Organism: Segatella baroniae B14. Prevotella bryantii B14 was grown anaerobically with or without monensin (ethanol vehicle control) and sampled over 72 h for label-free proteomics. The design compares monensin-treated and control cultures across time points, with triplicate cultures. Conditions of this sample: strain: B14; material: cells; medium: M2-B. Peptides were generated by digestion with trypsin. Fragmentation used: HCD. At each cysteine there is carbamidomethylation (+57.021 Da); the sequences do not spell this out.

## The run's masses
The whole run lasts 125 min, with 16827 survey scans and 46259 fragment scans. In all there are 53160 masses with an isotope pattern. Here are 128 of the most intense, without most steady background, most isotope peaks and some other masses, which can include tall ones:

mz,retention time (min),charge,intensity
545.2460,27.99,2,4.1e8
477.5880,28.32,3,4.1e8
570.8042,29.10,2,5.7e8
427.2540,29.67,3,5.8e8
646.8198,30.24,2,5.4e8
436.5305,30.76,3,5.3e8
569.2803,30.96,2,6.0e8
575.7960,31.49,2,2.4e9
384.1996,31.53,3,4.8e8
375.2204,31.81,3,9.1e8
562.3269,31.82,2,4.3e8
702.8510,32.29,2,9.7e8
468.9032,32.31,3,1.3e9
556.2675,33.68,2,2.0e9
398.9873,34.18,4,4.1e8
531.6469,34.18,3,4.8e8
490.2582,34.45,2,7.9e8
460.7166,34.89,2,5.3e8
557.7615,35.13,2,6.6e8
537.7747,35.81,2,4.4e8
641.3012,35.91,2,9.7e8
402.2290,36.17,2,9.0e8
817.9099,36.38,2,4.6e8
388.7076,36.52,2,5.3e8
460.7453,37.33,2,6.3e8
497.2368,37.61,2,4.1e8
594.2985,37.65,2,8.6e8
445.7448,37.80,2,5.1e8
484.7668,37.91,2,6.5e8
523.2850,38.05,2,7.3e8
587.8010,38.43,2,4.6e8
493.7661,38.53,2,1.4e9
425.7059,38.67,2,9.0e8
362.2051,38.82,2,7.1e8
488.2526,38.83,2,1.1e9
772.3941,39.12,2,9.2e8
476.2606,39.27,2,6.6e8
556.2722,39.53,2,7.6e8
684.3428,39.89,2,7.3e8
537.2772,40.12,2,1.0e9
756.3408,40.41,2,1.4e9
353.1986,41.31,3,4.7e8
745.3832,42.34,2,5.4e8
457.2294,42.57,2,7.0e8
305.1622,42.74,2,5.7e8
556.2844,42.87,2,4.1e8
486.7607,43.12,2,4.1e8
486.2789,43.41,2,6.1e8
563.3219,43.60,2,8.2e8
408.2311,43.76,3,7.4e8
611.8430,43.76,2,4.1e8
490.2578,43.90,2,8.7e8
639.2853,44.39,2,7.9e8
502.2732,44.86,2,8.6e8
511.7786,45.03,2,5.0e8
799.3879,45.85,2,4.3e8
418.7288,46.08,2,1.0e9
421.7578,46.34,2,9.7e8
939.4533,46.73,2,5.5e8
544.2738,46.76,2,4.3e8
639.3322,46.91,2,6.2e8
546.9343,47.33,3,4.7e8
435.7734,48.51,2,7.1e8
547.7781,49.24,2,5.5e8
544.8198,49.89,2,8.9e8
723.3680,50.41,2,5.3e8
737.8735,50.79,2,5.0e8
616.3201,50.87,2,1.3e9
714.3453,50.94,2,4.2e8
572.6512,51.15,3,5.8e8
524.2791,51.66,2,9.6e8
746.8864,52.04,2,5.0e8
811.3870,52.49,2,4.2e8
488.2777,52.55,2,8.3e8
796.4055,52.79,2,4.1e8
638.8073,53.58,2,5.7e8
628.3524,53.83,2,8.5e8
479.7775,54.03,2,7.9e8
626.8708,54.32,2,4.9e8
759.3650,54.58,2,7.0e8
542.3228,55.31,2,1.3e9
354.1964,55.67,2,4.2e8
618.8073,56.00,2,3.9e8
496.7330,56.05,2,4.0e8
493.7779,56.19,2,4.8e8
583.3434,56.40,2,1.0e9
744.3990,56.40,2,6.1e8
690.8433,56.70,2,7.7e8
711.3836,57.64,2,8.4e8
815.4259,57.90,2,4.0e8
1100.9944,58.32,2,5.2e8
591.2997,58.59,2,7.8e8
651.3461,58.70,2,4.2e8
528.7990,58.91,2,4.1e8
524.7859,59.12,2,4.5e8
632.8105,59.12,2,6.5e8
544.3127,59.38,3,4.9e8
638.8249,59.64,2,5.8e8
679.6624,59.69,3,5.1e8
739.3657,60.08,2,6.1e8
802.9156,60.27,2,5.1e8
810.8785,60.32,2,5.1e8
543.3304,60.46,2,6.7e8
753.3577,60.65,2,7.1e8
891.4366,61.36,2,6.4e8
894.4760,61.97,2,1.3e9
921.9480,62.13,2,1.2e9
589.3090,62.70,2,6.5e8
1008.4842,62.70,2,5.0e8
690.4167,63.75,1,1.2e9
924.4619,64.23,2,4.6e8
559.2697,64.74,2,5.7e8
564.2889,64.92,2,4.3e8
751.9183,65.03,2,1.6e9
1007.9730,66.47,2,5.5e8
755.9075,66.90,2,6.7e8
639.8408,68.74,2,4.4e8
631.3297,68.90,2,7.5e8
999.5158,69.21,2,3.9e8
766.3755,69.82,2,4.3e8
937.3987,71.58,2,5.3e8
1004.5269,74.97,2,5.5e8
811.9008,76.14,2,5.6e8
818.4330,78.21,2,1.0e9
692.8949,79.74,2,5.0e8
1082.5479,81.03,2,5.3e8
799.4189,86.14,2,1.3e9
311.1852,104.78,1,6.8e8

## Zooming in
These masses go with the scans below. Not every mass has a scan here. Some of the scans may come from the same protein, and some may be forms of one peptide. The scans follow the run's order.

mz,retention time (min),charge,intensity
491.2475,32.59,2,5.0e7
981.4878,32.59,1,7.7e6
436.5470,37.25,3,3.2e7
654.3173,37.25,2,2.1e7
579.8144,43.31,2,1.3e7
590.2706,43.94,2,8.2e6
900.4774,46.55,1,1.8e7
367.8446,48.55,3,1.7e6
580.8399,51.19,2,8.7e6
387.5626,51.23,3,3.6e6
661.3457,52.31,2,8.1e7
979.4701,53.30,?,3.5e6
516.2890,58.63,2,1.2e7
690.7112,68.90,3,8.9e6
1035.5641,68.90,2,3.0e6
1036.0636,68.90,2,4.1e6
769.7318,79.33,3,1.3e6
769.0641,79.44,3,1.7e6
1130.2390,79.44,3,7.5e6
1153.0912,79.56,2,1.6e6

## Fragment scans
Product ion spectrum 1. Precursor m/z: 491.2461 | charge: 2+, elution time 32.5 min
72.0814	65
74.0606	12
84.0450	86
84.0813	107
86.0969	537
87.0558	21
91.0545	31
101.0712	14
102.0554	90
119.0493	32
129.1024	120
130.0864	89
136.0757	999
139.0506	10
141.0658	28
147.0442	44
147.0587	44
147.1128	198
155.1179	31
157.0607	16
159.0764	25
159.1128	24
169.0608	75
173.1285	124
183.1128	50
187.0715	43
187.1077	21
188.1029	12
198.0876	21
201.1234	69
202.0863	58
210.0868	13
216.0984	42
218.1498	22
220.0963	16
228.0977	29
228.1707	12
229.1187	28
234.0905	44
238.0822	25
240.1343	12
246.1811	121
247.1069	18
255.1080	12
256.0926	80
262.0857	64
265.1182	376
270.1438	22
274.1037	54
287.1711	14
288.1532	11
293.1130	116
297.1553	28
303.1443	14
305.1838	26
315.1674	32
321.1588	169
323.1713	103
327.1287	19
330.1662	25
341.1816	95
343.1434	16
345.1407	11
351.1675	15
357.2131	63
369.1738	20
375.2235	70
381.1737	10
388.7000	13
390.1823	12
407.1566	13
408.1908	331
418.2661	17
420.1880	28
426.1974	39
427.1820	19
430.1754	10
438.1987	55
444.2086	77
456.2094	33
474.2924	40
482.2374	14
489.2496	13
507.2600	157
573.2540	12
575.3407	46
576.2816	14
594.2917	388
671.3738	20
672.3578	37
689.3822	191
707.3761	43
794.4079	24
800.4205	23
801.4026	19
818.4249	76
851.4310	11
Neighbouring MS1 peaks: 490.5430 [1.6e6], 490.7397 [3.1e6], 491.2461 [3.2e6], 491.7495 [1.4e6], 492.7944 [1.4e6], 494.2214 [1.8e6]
Proposed peptide: YENTVEVK
Match confidence: secure, 99%
Identified fragments: 136.0757: Y immonium, 265.1182: a2, 147.1128: y1, 689.3822: y6, 246.1811: y2, 129.1024: y1-H2O, 293.1130: b2, 84.0813: K-NH3 immonium, 102.0554: E immonium, 130.0864: y1-NH3, 84.0450: E-H2O immonium, 444.2086: int. ENTV, 818.4249: y7, 375.2235: y3, 72.0814: V immonium, 357.2131: y3-H2O, 575.3407: y5, 474.2924: y4, 672.3578: y6-NH3, 315.1674: int. NTV, 297.1553: int. NTV-H2O, 330.1662: int. TVE, 800.4205: y7-H2O, 87.0558: N immonium, 671.3738: y6-H2O, 327.1287: int. ENT-H2O, 801.4026: y7-NH3, 482.2374: precursor-H2O 2+, 407.1566: b3, 228.1707: y2-H2O, 74.0606: T immonium, 345.1407: int. ENT

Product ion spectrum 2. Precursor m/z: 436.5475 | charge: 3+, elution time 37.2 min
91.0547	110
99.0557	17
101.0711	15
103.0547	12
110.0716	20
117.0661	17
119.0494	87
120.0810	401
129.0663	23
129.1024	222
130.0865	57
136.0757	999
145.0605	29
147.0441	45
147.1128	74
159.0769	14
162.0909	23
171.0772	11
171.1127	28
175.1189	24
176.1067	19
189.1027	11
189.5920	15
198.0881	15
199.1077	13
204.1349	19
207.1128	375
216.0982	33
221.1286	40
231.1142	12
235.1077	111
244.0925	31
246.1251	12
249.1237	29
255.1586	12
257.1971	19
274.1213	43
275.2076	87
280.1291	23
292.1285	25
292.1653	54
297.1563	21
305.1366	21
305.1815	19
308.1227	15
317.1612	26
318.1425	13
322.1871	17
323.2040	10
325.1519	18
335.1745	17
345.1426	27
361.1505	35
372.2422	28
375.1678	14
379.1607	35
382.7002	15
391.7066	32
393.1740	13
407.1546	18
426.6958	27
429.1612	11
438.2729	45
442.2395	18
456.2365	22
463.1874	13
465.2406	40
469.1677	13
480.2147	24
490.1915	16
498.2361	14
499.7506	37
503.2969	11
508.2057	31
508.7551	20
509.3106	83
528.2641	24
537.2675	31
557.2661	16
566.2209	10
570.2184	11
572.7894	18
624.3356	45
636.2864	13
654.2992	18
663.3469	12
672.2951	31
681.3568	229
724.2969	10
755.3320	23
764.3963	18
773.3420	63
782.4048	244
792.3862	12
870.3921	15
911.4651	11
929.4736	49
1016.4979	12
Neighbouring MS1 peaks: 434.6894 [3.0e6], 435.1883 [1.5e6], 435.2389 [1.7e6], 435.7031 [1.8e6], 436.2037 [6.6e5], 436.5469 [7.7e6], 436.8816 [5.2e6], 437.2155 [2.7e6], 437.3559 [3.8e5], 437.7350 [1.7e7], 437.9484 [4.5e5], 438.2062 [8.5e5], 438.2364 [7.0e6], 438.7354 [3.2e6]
Proposed peptide: YAGSFTGDAYKK
Match confidence: secure, 99%
Identified fragments: 136.0757: Y immonium, 120.0810: F immonium, 207.1128: a2, 782.4048: y7, 681.3568: y6, 129.1024: y1-H2O, 235.1077: b2, 275.2076: y2, 509.3106: y4, 147.1128: y1, 130.0865: y1-NH3, 292.1653: int. YK, 929.4736: y8, 624.3356: y5, 438.2729: y3, 274.1213: b3-H2O, 465.2406: y8 2+, 221.1286: int. FT-CO, 499.7506: y9-H2O 2+, 361.1505: b4-H2O, 379.1607: b4, 216.0982: int. AGS, 391.7066: y7 2+, 537.2675: y10 2+, 244.0925: int. GDA, 249.1237: int. FT, 145.0605: int. GS, 345.1426: int. TGDA, 292.1285: b3, 528.2641: y10-H2O 2+, 129.0663: int. AG, 456.2365: y8-H2O 2+, 508.7551: y9 2+, 257.1971: y2-H2O, 407.1546: int. GDAY, 764.3963: y7-H2O, 572.7894: y11 2+, 117.0661: int. GS-CO, 198.0881: int. AGS-H2O, 101.0711: int. AG-CO, 382.7002: y7-H2O 2+, 159.0769: int. TG, 393.1740: int. GSFT, 231.1142: int. FT-H2O, 1016.4979: y9, 255.1586: y4 2+, 663.3469: y6-H2O, 911.4651: y8-H2O

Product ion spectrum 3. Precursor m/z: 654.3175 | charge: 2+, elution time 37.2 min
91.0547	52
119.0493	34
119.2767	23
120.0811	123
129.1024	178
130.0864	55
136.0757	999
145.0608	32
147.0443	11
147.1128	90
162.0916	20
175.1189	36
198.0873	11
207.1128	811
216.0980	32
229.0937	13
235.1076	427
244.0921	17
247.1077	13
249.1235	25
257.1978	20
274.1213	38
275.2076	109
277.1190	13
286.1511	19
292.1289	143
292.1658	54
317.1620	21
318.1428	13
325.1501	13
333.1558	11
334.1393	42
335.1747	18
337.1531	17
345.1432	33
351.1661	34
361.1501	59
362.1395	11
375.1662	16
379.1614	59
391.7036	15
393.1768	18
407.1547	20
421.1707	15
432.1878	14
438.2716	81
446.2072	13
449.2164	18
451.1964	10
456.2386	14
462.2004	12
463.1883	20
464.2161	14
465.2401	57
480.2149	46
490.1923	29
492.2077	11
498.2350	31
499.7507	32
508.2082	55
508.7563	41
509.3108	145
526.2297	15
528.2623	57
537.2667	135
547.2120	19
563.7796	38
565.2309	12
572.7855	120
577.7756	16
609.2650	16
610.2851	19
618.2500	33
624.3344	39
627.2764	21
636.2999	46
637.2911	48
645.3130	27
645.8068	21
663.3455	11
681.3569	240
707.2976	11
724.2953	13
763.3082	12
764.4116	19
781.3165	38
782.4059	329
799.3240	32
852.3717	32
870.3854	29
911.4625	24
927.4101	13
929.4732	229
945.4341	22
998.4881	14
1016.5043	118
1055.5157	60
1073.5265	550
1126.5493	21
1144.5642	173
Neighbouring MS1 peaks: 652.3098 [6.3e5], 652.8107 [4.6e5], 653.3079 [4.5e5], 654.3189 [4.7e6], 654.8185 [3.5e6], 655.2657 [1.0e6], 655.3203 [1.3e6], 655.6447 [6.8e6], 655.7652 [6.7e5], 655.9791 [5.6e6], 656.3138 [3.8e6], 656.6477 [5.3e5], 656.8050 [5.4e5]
Same neutral mass as scan 2, at another charge and at about the same time. Shared peaks include that scan's y7, y7 2+, y8, y8 2+, y9, y9 2+, y10 2+ and y11 2+.
Proposed peptide: YAGSFTGDAYKK
Match confidence: secure, 99%
Identified fragments: 136.0757: Y immonium, 207.1128: a2, 1073.5265: y10, 235.1076: b2, 782.4059: y7, 681.3569: y6, 929.4732: y8, 129.1024: y1-H2O, 1144.5642: y11, 509.3108: y4, 292.1289: b3, 537.2667: y10 2+, 120.0811: F immonium, 572.7855: y11 2+, 1016.5043: y9, 275.2076: y2, 147.1128: y1, 438.2716: y3, 1055.5157: y10-H2O, 361.1501: b4-H2O, 379.1614: b4, 465.2401: y8 2+, 528.2623: y10-H2O 2+, 130.0864: y1-NH3, 292.1658: int. YK, 508.7563: y9 2+, 624.3344: y5, 563.7796: y11-H2O 2+, 781.3165: b8-H2O, 274.1213: b3-H2O, 351.1661: a4, 345.1432: int. TGDA, 799.3240: b8, 499.7507: y9-H2O 2+, 145.0608: int. GS, 216.0980: int. AGS, 498.2350: a5, 645.3130: precursor-H2O 2+, 249.1235: int. FT, 911.4625: y8-H2O, 1126.5493: y11-H2O, 645.8068: precursor-NH3 2+, 627.2764: b6, 407.1547: int. GDAY, 257.1978: y2-H2O, 393.1768: int. GSFT, 244.0921: int. GDA, 609.2650: b6-H2O, 391.7036: y7 2+, 421.1707: int. FTGD, 526.2297: b5, 456.2386: y8-H2O 2+, 998.4881: y9-H2O, 663.3455: y6-H2O, 198.0873: int. AGS-H2O

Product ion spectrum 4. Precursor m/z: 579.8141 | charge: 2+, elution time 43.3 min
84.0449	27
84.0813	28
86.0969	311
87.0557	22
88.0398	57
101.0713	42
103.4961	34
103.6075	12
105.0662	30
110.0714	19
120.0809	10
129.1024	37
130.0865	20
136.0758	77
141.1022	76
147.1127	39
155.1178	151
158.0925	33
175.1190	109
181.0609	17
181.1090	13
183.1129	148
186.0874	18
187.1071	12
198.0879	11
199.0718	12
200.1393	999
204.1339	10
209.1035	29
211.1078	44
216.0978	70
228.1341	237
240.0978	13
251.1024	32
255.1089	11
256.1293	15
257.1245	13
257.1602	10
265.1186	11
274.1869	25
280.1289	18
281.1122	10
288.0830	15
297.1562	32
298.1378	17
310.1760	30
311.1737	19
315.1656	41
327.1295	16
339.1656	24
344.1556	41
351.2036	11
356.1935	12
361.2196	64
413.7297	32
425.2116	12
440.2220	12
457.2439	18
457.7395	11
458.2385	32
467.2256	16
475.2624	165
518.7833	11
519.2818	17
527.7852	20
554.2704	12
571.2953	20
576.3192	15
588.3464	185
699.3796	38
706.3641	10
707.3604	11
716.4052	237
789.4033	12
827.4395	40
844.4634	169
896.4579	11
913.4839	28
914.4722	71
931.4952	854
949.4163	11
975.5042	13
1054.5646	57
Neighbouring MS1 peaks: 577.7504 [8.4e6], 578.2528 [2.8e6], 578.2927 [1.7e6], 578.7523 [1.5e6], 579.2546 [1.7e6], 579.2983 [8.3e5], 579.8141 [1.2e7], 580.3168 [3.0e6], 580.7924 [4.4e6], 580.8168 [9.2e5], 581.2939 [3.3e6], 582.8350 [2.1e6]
Proposed peptide: NISQQINSVR
Match confidence: secure, 99%
Identified fragments: 200.1393: a2, 931.4952: y8, 86.0969: L/I immonium, 716.4052: y6, 228.1341: b2, 588.3464: y5, 844.4634: y7, 475.2624: y4, 175.1190: y1, 914.4722: y8-NH3, 216.0978: int. SQ, 361.2196: y3, 211.1078: b2-NH3, 101.0713: Q immonium, 315.1656: b3, 344.1556: int. SQQ, 827.4395: y7-NH3, 699.3796: y6-NH3, 158.0925: y1-NH3, 458.2385: y4-NH3, 297.1562: b3-H2O, 413.7297: y7-H2O 2+, 913.4839: y8-H2O, 84.0449: Q-NH3 immonium, 274.1869: y2, 87.0557: a1, 457.2439: int. ISQQ, 298.1378: b3-NH3, 257.1245: int. QQ, 425.2116: b4-H2O, 187.1071: int. SV, 356.1935: int. QIN, 457.7395: y8-NH3 2+, 198.0879: int. SQ-H2O, 257.1602: y2-NH3

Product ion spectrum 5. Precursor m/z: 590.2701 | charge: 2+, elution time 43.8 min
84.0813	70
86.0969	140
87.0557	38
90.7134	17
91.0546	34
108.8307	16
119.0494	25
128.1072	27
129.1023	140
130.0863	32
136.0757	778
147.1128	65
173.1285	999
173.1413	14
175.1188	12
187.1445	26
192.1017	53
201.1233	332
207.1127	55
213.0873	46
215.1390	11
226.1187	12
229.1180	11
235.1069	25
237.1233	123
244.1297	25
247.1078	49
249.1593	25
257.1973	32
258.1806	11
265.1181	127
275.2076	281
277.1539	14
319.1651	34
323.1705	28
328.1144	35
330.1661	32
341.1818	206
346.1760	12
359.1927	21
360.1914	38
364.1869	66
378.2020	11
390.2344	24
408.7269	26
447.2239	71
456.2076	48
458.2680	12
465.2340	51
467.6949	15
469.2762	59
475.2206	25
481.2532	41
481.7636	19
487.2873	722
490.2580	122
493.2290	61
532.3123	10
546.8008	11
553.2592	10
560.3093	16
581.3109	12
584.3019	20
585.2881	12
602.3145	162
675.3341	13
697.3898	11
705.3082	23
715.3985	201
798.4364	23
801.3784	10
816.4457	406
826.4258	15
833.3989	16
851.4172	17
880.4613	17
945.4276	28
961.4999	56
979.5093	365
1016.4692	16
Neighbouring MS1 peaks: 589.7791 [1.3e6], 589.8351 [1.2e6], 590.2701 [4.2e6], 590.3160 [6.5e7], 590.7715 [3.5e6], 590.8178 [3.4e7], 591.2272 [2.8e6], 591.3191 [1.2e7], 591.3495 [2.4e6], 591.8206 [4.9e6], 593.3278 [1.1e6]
Against scan 3, this peptide measures about 128.09 Da lighter. Recurring here: scan 3's b2 and y1. Shifted by that mass: that scan's y6 to 553.2592 (y5 here), y8 to 801.3784 (y7 here), y10 to 945.4276 (y9 here), y11 to 1016.4692 (y10 here).
Proposed peptide: YAGSFTGDAYK
Match confidence: secure, 99%
Identified fragments: 136.0757: Y immonium, 129.1023: y1-H2O, 84.0813: K-NH3 immonium, 364.1869: y3-NH3, 147.1128: y1, 207.1127: a2, 130.0863: y1-NH3, 945.4276: y9, 235.1069: b2, 1016.4692: y10, 801.3784: y7, 553.2592: y5
Probably mixed in: SLYTIDPDKK/2 at m/z 590.32, with 201.1233: b2, 275.2076: y2, 390.2344: y3, 465.2340: b4, 487.2873: y4, 602.3145: y5, 715.3985: y6, 816.4457: y7, 979.5093: y8

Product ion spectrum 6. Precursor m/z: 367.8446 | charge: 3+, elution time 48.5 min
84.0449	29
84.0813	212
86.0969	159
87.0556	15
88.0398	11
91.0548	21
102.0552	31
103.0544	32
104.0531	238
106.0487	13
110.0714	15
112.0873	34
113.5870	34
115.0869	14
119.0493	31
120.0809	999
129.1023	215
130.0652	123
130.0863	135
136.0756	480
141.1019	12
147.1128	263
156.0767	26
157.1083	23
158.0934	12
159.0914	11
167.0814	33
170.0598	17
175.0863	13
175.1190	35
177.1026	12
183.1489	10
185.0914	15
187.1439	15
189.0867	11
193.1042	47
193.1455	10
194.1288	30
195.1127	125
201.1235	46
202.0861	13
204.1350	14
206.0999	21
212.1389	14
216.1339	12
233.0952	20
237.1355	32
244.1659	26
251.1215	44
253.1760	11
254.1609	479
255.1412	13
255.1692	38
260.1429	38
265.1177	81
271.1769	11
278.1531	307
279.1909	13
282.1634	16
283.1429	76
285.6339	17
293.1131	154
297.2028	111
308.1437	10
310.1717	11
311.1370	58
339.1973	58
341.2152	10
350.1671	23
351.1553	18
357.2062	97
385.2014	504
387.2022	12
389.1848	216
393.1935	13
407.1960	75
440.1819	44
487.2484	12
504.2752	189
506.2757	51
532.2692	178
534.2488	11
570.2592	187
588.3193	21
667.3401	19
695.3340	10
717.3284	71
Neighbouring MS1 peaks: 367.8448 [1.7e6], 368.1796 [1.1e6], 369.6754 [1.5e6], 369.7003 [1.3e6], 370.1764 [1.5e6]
Proposed peptide: RPMFYEMK
Match confidence: secure, 99%
Identified fragments: 120.0809: F immonium, 385.2014: b3, 136.0756: Y immonium, 254.1609: b2, 278.1531: y2, 147.1128: y1, 104.0531: M immonium, 389.1848: y3-H2O, 129.1023: y1-H2O, 84.0813: K-NH3 immonium, 504.2752: a4, 570.2592: y4, 532.2692: b4, 293.1131: int. YE, 130.0863: y1-NH3, 357.2062: a3, 265.1177: int. YE-CO, 283.1429: int. FY-CO, 407.1960: y3, 717.3284: y5, 311.1370: int. FY, 193.1042: b3 2+, 440.1819: int. FYE, 260.1429: y2-H2O, 112.0873: R-NH3 immonium, 237.1355: b2-NH3, 102.0552: E immonium, 84.0449: E-H2O immonium, 667.3401: a5, 285.6339: y4 2+, 695.3340: b5

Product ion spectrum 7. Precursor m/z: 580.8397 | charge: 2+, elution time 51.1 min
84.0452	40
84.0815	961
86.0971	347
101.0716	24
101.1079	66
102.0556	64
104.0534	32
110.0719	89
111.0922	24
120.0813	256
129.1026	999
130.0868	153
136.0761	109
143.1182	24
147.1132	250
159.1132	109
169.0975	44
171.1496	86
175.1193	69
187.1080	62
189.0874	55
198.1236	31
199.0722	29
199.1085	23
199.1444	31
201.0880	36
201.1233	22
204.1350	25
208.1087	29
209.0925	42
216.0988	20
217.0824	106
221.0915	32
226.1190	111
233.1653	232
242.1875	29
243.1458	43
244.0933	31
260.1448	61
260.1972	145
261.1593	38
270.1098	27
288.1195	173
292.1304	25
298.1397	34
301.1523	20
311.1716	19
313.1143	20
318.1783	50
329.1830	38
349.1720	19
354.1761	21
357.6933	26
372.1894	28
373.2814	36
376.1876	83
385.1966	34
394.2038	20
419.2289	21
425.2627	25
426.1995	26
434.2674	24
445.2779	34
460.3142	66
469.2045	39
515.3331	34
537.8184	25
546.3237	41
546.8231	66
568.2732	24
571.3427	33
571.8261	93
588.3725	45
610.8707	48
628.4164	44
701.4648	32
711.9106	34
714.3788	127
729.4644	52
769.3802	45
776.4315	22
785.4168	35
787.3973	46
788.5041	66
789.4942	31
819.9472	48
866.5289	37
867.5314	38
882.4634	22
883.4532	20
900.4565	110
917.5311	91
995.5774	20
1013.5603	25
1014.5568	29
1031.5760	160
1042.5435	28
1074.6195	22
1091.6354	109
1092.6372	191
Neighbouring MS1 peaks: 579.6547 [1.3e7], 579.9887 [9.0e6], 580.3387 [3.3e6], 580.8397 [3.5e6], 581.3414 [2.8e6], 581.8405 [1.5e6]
Proposed peptide: KNESIQSLLK with an M+1 precursor
Match confidence: secure, 99%
Identified fragments: 129.1026: y1-H2O, 84.0815: K-NH3 immonium, 86.0971: L/I immonium, 147.1132: y1, 1031.5760: y9, 130.0868: y1-NH3, 260.1972: y2, 226.1190: b2-NH3, 571.8261: precursor-NH3 2+, 917.5311: y8, 460.3142: y4, 101.1079: a1, 102.0556: E immonium, 787.3973: b7, 769.3802: b7-H2O, 588.3725: y5, 243.1458: b2, 84.0452: E-H2O immonium, 329.1830: int. SIQ, 373.2814: y3, 385.1966: b7-H2O 2+, 1014.5568: y9-NH3, 242.1875: y2-H2O, 372.1894: b3, 1013.5603: b9, 101.0716: Q immonium, 882.4634: b8-H2O, 354.1761: b3-H2O, 883.4532: b8-NH3, 394.2038: b7 2+, 311.1716: int. SIQ-H2O

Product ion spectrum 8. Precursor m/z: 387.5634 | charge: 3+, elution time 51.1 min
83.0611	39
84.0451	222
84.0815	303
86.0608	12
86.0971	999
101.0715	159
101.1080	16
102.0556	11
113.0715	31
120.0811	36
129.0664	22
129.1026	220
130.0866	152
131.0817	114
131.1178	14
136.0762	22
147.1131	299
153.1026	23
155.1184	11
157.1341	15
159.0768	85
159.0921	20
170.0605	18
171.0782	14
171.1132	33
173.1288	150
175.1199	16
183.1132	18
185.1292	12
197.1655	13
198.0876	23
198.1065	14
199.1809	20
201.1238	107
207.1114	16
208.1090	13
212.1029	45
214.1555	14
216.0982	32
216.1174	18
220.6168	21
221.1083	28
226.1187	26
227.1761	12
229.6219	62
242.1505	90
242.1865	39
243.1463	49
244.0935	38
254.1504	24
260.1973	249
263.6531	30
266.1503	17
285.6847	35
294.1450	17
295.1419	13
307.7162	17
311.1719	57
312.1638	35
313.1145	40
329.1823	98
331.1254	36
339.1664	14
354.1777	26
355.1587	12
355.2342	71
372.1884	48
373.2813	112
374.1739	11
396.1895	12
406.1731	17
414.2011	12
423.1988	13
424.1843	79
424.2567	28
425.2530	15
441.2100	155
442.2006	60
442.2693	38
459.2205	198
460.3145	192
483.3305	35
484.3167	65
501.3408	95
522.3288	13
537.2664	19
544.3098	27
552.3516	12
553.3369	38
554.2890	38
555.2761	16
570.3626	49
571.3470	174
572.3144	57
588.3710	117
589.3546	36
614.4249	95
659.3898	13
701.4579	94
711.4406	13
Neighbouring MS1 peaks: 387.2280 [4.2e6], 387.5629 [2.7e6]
Proposed peptide: KNESIQSLLK with an M+1 precursor
Match confidence: secure, 99%
Identified fragments: 86.0971: L/I immonium, 84.0815: K-NH3 immonium, 147.1131: y1, 260.1973: y2, 84.0451: E-H2O immonium, 129.1026: y1-H2O, 459.2205: b4, 460.3145: y4, 571.3470: y5-NH3, 101.0715: Q immonium, 441.2100: b4-H2O, 130.0866: y1-NH3, 173.1288: int. SI-CO, 588.3710: y5, 373.2813: y3, 201.1238: int. SI, 329.1823: int. SIQ, 701.4579: y6, 242.1505: int. IQ, 311.1719: int. SIQ-H2O, 243.1463: b2, 570.3626: y5-H2O, 372.1884: b3, 313.1145: int. NES-H2O, 242.1865: y2-H2O, 442.2693: int. IQSL, 244.0935: int. NE, 554.2890: b5-H2O, 331.1254: int. NES, 285.6847: y5-H2O 2+, 216.0982: int. QS, 113.0715: b2-H2O 2+, 221.1083: b4-H2O 2+, 354.1777: b3-H2O, 226.1187: b2-NH3, 198.0876: int. QS-H2O, 199.1809: int. LL-CO, 183.1132: int. SI-H2O, 101.1080: a1, 555.2761: b5-NH3, 214.1555: int. IQ-CO, 227.1761: int. LL, 355.1587: b3-NH3, 102.0556: E immonium

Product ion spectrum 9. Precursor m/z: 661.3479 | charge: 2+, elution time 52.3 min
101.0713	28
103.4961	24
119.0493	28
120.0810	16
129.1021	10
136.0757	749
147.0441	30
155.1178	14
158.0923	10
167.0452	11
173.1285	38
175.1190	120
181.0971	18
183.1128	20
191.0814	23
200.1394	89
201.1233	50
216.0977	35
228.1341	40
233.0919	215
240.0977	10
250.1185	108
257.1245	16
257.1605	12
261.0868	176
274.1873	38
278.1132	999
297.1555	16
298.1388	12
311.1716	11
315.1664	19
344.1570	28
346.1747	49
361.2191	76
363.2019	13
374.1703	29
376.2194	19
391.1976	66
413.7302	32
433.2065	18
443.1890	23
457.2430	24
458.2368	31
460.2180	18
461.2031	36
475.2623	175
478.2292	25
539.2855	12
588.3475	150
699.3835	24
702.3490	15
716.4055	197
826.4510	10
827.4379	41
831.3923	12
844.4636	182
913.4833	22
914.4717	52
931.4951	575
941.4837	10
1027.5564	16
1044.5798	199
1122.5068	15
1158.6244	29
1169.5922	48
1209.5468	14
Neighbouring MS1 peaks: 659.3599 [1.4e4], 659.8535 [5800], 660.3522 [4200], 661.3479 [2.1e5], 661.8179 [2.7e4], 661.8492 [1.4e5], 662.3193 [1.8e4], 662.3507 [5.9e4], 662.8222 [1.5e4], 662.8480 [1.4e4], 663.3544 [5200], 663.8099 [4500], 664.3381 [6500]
Compared with scan 4, this peptide measures about 163.07 Da heavier. Shared peaks include that scan's y1, y2, y3, y4, y5, y6, y7 and y8. Moved by the same mass: scan 4's b2 to 391.1976 (b3 here), b3 to 478.2292 (b4 here).
Proposed peptide: YNISQQINSVR
Match confidence: secure, 99%
Identified fragments: 278.1132: b2, 136.0757: Y immonium, 931.4951: y8, 1044.5798: y9, 716.4055: y6, 844.4636: y7, 261.0868: b2-NH3, 475.2623: y4, 588.3475: y5, 175.1190: y1, 250.1185: a2, 200.1394: int. NI-CO, 361.2191: y3, 391.1976: b3, 914.4717: y8-NH3, 201.1233: int. IS, 827.4379: y7-NH3, 228.1341: int. NI, 173.1285: int. IS-CO, 274.1873: y2, 461.2031: b4-NH3, 216.0977: int. SQ, 413.7302: y7-H2O 2+, 458.2368: y4-NH3, 1158.6244: y10, 374.1703: b3-NH3, 101.0713: Q immonium, 344.1570: int. SQQ, 478.2292: b4, 457.2430: int. ISQQ, 699.3835: y6-NH3, 913.4833: y8-H2O, 183.1128: int. IS-H2O, 315.1664: int. NIS, 460.2180: b4-H2O, 1027.5564: y9-NH3, 257.1245: int. QQ, 297.1555: int. NIS-H2O, 363.2019: a3, 257.1605: y2-NH3, 158.0923: y1-NH3, 826.4510: y7-H2O

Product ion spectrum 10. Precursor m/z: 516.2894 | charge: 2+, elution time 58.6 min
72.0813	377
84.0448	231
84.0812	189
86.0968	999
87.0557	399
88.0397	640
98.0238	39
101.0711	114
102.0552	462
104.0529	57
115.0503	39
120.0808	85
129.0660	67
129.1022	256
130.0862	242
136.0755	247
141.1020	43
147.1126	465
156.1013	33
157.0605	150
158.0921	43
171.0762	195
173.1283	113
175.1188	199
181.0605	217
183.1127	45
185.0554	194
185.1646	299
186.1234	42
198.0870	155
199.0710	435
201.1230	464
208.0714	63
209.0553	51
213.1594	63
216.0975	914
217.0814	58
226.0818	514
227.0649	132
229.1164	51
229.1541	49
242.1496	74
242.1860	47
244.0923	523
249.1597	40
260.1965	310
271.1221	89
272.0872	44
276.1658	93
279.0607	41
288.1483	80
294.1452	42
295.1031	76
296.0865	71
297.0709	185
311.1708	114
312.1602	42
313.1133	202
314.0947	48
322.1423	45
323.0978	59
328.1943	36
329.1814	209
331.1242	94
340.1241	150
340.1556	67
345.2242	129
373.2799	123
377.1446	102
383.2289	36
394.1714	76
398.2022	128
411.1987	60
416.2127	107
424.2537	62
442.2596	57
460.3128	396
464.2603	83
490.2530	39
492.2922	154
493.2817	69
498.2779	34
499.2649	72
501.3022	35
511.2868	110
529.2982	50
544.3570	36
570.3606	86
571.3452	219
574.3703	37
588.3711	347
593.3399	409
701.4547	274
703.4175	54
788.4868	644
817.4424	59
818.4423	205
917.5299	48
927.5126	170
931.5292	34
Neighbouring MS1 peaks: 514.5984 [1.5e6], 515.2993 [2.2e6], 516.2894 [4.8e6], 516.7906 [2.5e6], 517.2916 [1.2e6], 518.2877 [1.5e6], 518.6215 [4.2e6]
Proposed peptide: NESIQSLLK
Match confidence: secure, 99%
Identified fragments: 86.0968: L/I immonium, 216.0975: a2, 788.4868: y7, 244.0923: b2, 226.0818: b2-H2O, 147.1126: y1, 201.1230: int. SI, 102.0552: E immonium, 199.0710: int. ES-H2O, 87.0557: a1, 460.3128: y4, 588.3711: y5, 260.1965: y2, 701.4547: y6, 129.1022: y1-H2O, 130.0862: y1-NH3, 84.0448: E-H2O immonium, 571.3452: y5-NH3, 329.1814: int. SIQ, 313.1133: b3-H2O, 84.0812: K-NH3 immonium, 227.0649: b2-NH3, 373.2799: y3, 101.0711: Q immonium, 311.1708: int. SIQ-H2O, 173.1283: int. SI-CO, 416.2127: int. SIQS, 331.1242: b3, 570.3606: y5-H2O, 242.1496: int. IQ, 217.0814: int. ES, 917.5299: y8, 314.0947: b3-NH3, 242.1860: y2-H2O, 183.1127: int. SI-H2O

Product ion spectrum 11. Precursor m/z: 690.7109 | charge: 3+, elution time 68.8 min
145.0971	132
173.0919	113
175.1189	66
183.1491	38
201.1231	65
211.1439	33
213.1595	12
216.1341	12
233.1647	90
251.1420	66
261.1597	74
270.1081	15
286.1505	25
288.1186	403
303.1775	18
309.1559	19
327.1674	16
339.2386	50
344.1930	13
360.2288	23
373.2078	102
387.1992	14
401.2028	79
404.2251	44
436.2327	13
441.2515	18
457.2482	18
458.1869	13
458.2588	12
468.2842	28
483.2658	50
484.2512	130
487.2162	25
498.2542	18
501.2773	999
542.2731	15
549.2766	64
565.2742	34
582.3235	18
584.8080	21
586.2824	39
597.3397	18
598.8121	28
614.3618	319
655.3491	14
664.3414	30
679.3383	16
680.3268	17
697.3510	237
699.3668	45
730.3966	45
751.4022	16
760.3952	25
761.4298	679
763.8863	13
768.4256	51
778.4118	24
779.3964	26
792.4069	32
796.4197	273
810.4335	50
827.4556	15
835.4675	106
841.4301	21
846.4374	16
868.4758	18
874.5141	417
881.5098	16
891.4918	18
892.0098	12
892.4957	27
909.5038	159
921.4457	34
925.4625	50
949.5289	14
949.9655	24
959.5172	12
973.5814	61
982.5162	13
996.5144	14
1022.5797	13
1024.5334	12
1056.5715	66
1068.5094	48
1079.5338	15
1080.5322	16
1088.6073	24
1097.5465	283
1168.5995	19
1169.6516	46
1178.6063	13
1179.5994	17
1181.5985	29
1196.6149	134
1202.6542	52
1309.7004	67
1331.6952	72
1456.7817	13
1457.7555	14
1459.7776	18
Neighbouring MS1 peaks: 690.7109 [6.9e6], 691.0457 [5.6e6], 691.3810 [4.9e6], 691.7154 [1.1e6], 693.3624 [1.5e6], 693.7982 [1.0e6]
Proposed peptide: TADIPLKENDVLFIPTQR
Match confidence: secure, 99%
Identified fragments: 501.2773: y4, 761.4298: y6, 874.5141: y7, 288.1186: b3, 614.3618: y5, 1097.5465: b10, 697.3510: int. PLKEND, 1196.6149: b11, 145.0971: a2, 484.2512: y4-NH3, 173.0919: b2, 835.4675: y14 2+, 373.2078: a4, 233.1647: int. LF-CO, 401.2028: b4, 261.1597: int. LF, 1331.6952: y11, 1309.7004: b12, 175.1189: y1, 251.1420: y4 2+, 549.2766: b10 2+, 973.5814: y8, 1202.6542: y10, 483.2658: y4-H2O, 339.2386: int. PLK, 730.3966: y12 2+, 404.2251: y3, 183.1491: int. IP-CO, 211.1439: int. IP, 598.8121: b11 2+, 468.2842: int. PLKE, 286.1505: y2-NH3, 487.2162: int. KEND, 1088.6073: y9, 360.2288: int. VLF, 309.1559: int. PTQ-H2O, 868.4758: b8, 597.3397: y5-NH3, 303.1775: y2, 582.3235: int. PLKEN, 1459.7776: y12, 498.2542: b5, 1179.5994: b11-H2O M+1, 1080.5322: b10-H2O M+1, 327.1674: int. PTQ, 1079.5338: b10-H2O, 270.1081: b3-H2O, 655.3491: b12 2+, 387.1992: y3-NH3, 949.5289: y16 2+, 458.1869: int. ENDV, 982.5162: b9, 1178.6063: b11-H2O, 892.0098: y15 2+, 213.1595: int. VL
Probably mixed in: ATGCGVTDKLFEQVEFNR/3 at m/z 691.00, with 436.2327: y3, 565.2742: y4, 664.3414: y5, 921.4457: y7, 1068.5094: y8, 1181.5985: y9

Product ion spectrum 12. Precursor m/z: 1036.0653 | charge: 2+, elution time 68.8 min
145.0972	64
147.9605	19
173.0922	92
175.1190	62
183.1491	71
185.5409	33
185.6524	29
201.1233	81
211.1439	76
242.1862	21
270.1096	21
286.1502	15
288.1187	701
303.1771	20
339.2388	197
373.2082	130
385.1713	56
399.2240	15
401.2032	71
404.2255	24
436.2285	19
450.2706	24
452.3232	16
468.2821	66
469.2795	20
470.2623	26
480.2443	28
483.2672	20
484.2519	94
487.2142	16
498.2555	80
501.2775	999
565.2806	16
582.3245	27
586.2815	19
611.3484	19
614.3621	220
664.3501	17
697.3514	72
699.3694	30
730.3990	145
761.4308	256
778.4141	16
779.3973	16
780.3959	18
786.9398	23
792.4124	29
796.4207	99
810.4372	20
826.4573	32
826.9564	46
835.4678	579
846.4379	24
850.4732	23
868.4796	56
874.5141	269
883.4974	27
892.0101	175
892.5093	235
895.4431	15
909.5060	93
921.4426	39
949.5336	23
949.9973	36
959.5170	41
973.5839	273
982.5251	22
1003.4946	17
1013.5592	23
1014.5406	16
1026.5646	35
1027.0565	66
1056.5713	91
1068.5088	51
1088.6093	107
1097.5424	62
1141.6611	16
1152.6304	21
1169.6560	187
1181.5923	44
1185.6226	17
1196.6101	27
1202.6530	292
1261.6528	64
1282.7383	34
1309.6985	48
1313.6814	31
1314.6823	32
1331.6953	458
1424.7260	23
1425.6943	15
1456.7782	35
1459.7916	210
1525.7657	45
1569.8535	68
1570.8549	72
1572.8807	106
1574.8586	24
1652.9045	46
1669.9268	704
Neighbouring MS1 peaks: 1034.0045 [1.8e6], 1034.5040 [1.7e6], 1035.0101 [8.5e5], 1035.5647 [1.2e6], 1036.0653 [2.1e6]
Proposed peptide: TADIPLKENDVLFIPTQR with an M+1 precursor
Match confidence: secure, 99%
Identified fragments: 501.2775: y4, 1669.9268: y14, 288.1187: b3, 835.4678: y14 2+, 1331.6953: y11, 1202.6530: y10, 973.5839: y8, 874.5141: y7, 761.4308: y6, 892.5093: y15 2+ M+1, 614.3621: y5, 1459.7916: y12, 339.2388: int. PLK, 892.0101: y15 2+, 730.3990: y12 2+, 373.2082: a4, 1088.6093: y9, 1572.8807: y13, 484.2519: y4-NH3, 173.0922: b2, 498.2555: b5, 211.1439: int. IP, 697.3514: int. PLKEND, 1570.8549: b14 M+1, 183.1491: int. IP-CO, 401.2032: b4, 1569.8535: b14, 1027.0565: precursor-NH3 2+, 468.2821: int. PLKE, 145.0972: a2, 1097.5424: b10, 175.1190: y1, 868.4796: b8, 1309.6985: b12, 826.9564: y14-NH3 2+, 1652.9045: y14-NH3, 1456.7782: b13, 1026.5646: precursor-H2O 2+, 826.4573: y14-H2O 2+, 1314.6823: y11-H2O M+1, 1313.6814: y11-H2O, 480.2443: b5-H2O, 1196.6101: b11, 883.4974: y15-NH3 2+, 582.3245: int. PLKEN, 470.2623: a5, 404.2255: y3, 786.9398: y13 2+, 850.4732: b8-H2O, 982.5251: b9, 270.1096: b3-H2O, 242.1862: int. LK, 483.2672: y4-H2O, 303.1771: y2, 1185.6226: y10-NH3, 487.2142: int. KEND, 452.3232: int. IPLK, 286.1502: y2-NH3

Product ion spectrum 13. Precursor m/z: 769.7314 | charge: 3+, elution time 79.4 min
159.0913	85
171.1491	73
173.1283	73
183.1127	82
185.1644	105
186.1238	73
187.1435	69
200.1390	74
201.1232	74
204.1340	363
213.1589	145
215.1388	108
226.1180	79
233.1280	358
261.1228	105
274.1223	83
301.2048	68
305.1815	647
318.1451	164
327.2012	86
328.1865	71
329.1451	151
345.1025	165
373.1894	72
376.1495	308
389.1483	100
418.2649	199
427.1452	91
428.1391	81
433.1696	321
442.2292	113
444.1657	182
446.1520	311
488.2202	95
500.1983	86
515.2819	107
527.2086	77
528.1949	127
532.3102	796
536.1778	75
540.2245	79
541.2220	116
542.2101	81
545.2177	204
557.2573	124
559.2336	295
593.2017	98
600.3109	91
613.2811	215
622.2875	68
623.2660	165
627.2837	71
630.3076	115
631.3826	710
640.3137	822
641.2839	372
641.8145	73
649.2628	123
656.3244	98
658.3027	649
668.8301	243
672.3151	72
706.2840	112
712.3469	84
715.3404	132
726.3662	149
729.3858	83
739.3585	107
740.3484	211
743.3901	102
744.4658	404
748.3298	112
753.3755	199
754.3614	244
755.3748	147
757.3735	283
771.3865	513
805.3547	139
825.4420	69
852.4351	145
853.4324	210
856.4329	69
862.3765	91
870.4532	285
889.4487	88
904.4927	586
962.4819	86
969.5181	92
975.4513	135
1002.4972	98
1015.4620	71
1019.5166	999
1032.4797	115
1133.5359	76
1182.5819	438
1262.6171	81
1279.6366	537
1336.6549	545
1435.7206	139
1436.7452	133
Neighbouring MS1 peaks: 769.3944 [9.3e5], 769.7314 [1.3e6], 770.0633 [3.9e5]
Proposed peptide: LTDNDVIVVGPYDCLVNITGK with an M+2 precursor
Match confidence: secure, 99%
Identified fragments: 1019.5166: y9, 640.3137: y11 2+, 532.3102: y5, 631.3826: y6, 658.3027: b6, 305.1815: y3, 904.4927: y8, 1336.6549: y12, 1279.6366: y11, 771.3865: b7, 1182.5819: y10, 744.4658: y7, 204.1340: y2, 233.1280: int. PY-CO, 433.1696: int. GPYD, 446.1520: int. TDND, 376.1495: int. PYD, 559.2336: b5, 870.4532: b8, 754.3614: b7-NH3, 668.8301: y12 2+, 853.4324: b8-NH3, 418.2649: y4, 753.3755: b7-H2O, 345.1025: int. DND, 318.1451: int. GPY, 329.1451: int. NDV, 213.1589: int. VI, 1435.7206: y13, 649.2628: int. PYDCL, 541.2220: b5-H2O, 630.3076: a6, 442.2292: int. NDVI, 748.3298: int. PYDCLV, 215.1388: b2, 515.2819: y5-NH3, 261.1228: int. PY, 185.1644: int. VI-CO, 743.3901: a7, 389.1483: int. DCL, 1002.4972: y9-NH3, 488.2202: int. DCLV, 969.5181: b9, 327.2012: int. LVN, 274.1223: int. CL, 1262.6171: y11-NH3, 542.2101: b5-NH3, 536.1778: int. PYDC, 201.1232: y4-NH3 2+, 186.1238: y2-H2O, 373.1894: int. CLV, 328.1865: int. DVI, 187.1435: a2

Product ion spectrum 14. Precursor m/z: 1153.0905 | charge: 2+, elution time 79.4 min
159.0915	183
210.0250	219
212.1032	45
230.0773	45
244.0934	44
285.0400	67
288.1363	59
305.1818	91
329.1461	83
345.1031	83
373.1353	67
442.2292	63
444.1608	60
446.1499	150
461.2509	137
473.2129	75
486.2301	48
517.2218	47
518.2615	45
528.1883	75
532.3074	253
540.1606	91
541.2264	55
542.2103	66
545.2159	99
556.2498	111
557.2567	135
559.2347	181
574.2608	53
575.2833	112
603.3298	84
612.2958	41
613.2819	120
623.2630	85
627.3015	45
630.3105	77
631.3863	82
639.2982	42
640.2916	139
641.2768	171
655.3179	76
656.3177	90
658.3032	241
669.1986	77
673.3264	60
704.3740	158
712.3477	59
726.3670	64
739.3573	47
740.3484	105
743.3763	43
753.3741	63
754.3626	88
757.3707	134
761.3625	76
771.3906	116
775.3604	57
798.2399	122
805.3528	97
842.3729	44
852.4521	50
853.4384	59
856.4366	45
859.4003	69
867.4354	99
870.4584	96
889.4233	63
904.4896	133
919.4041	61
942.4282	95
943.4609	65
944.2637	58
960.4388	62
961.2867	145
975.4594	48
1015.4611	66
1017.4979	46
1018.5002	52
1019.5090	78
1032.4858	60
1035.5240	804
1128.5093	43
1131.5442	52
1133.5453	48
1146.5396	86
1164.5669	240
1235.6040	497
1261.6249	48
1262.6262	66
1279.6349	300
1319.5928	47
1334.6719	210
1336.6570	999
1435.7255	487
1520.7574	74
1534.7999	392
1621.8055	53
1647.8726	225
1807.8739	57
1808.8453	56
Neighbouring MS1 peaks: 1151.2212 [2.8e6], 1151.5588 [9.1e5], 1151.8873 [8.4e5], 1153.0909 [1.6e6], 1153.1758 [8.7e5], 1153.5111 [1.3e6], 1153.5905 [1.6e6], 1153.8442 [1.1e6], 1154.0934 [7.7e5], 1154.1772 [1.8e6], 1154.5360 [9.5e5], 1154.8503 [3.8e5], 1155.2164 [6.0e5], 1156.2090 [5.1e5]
Proposed peptide: LTDNDVIVVGPYDCLVNITGK
Match confidence: secure, 99%
Identified fragments: 1336.6570: y12, 1435.7255: y13, 1534.7999: y14, 1279.6349: y11, 532.3074: y5, 658.3032: b6, 1164.5669: y10-H2O, 1647.8726: y15, 559.2347: b5, 641.2768: b6-NH3, 446.1499: int. TDND, 640.2916: b6-H2O, 904.4896: y8, 771.3906: b7, 870.4584: b8, 305.1818: y3, 754.3626: b7-NH3, 345.1031: int. DND, 329.1461: int. NDV, 631.3863: y6, 1019.5090: y9, 630.3105: a6, 1262.6262: y11-NH3, 542.2103: b5-NH3, 442.2292: int. NDVI, 753.3741: b7-H2O, 853.4384: b8-NH3, 541.2264: b5-H2O, 852.4521: b8-H2O, 1261.6249: y11-H2O, 230.0773: int. DN

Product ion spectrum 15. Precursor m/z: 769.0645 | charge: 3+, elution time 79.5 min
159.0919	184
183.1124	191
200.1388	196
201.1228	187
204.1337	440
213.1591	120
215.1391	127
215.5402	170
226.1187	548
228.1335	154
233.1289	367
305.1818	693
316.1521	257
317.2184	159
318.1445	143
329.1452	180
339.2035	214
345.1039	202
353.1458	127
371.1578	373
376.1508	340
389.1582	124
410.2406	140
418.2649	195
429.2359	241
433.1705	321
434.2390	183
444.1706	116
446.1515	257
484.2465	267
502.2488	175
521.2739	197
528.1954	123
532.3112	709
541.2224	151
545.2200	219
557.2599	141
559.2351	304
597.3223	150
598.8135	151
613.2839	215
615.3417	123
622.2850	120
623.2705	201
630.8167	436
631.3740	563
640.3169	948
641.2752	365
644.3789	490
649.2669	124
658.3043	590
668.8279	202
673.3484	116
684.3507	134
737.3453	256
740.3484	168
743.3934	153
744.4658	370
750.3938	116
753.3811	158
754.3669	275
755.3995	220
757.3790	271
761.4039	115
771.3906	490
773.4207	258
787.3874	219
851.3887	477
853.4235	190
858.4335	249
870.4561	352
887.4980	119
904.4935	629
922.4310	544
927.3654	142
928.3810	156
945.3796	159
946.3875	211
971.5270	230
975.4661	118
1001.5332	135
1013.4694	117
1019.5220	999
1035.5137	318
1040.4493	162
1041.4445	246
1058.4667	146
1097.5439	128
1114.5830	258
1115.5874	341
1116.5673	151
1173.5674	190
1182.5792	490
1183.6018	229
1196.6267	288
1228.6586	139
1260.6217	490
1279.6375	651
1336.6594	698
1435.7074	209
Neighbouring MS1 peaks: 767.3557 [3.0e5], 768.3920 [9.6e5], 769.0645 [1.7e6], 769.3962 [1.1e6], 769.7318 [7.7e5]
The same neutral mass as scan 14, in a different charge state and at about the same time. The peaks in common include scan 14's y3, y5, y6, y8, y9, y11, y12 and y13.
Proposed peptide: LTDNDVIVVGPYDCLVNITGK
Match confidence: secure, 99%
Identified fragments: 1019.5220: y9, 640.3169: y11 2+, 532.3112: y5, 1336.6594: y12, 305.1818: y3, 1279.6375: y11, 904.4935: y8, 658.3043: b6, 631.3740: y6, 771.3906: b7, 1182.5792: y10, 204.1337: y2, 744.4658: y7, 641.2752: b6-NH3, 870.4561: b8, 376.1508: int. PYD, 433.1705: int. GPYD, 559.2351: b5, 754.3669: b7-NH3, 446.1515: int. TDND, 1435.7074: y13, 668.8279: y12 2+, 345.1039: int. DND, 200.1388: int. NI-CO, 418.2649: y4, 853.4235: b8-NH3, 201.1228: y4-NH3 2+, 329.1452: int. NDV, 753.3811: b7-H2O, 228.1335: int. NI, 743.3934: a7, 541.2224: b5-H2O, 318.1445: int. GPY, 215.1391: b2, 649.2669: int. PYDCL, 213.1591: int. VI, 444.1706: int. DNDV

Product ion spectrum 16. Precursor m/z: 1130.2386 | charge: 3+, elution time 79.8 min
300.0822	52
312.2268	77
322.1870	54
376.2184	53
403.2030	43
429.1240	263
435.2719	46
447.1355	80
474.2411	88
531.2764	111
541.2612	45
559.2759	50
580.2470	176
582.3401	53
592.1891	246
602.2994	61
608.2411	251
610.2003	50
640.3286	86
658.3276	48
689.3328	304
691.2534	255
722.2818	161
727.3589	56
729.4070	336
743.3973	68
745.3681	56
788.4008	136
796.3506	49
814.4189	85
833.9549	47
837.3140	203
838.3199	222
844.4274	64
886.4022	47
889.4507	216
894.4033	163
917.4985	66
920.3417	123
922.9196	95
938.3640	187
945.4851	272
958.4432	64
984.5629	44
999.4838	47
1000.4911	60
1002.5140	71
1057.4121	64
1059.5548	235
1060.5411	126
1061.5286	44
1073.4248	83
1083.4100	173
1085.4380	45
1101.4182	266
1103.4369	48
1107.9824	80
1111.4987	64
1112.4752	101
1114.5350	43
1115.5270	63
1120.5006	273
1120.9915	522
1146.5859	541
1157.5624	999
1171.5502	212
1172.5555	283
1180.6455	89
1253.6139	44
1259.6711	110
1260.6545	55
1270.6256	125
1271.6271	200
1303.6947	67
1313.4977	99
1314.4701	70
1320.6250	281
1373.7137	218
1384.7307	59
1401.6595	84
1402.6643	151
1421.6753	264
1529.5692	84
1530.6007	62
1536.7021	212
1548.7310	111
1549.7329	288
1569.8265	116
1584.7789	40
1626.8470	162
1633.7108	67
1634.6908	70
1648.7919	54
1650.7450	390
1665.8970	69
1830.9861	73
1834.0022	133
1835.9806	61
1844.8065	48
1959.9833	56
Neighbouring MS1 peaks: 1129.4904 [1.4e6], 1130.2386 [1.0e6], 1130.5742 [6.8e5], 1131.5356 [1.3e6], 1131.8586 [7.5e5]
Proposed peptide: TIQDTVSPDGTVTIEGFGPVNISGLTVSQANNR with an M+1 precursor
Match confidence: secure, 99%
Identified fragments: 1146.5859: y11, 689.3328: y6, 1059.5548: y10, 1373.7137: y13, 889.4507: y8, 1626.8470: y16, 788.4008: y7, 1569.8265: y15, 531.2764: a5, 1259.6711: y12, 474.2411: y4, 640.3286: b6-H2O, 1115.5270: b11, 602.2994: y5, 727.3589: b7-H2O, 745.3681: b7, 1959.9833: y19, 559.2759: b5, 541.2612: b5-H2O, 403.2030: y3

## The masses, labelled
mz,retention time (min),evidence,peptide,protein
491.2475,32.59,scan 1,YENTVEVK,Putative polysaccharide biosynthesis protein (D8DUW5)
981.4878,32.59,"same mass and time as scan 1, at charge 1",YENTVEVK,Putative polysaccharide biosynthesis protein (D8DUW5)
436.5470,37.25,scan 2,YAGSFTGDAYKK,Putative polysaccharide biosynthesis protein (D8DUW5)
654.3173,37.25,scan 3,YAGSFTGDAYKK,Putative polysaccharide biosynthesis protein (D8DUW5)
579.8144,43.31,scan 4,NISQQINSVR,Putative polysaccharide biosynthesis protein (D8DUW5)
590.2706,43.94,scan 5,YAGSFTGDAYK,Putative polysaccharide biosynthesis protein (D8DUW5)
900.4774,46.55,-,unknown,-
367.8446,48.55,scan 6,RPMFYEMK,Putative polysaccharide biosynthesis protein (D8DUW5)
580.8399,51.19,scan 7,KNESIQSLLK with an M+1 precursor,Putative polysaccharide biosynthesis protein (D8DUW5)
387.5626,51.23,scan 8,KNESIQSLLK with an M+1 precursor,Putative polysaccharide biosynthesis protein (D8DUW5)
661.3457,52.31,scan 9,YNISQQINSVR,Putative polysaccharide biosynthesis protein (D8DUW5)
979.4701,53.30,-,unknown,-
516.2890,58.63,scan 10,NESIQSLLK,Putative polysaccharide biosynthesis protein (D8DUW5)
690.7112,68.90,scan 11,TADIPLKENDVLFIPTQR,Putative polysaccharide biosynthesis protein (D8DUW5)
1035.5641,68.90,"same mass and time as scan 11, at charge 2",TADIPLKENDVLFIPTQR,Putative polysaccharide biosynthesis protein (D8DUW5)
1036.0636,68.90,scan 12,TADIPLKENDVLFIPTQR with an M+1 precursor,Putative polysaccharide biosynthesis protein (D8DUW5)
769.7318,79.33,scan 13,LTDNDVIVVGPYDCLVNITGK with an M+2 precursor,Putative polysaccharide biosynthesis protein (D8DUW5)
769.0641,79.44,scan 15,LTDNDVIVVGPYDCLVNITGK,Putative polysaccharide biosynthesis protein (D8DUW5)
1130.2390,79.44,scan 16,TIQDTVSPDGTVTIEGFGPVNISGLTVSQANNR with an M+1 precursor,Putative polysaccharide biosynthesis protein (D8DUW5)
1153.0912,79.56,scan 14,LTDNDVIVVGPYDCLVNITGK,Putative polysaccharide biosynthesis protein (D8DUW5)

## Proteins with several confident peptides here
- Scans 1, 2, 3, 4, 5, 6, 7, 8, 9, 10, 11, 12, 13, 14, 15 and 16: 11 peptides of Putative polysaccharide biosynthesis protein (PBR_1868, D8DUW5, Segatella baroniae). These scans cover residues 214-246, 340-360, 363-392, 434-441, 450-460 and 504-521 of its 867 residues.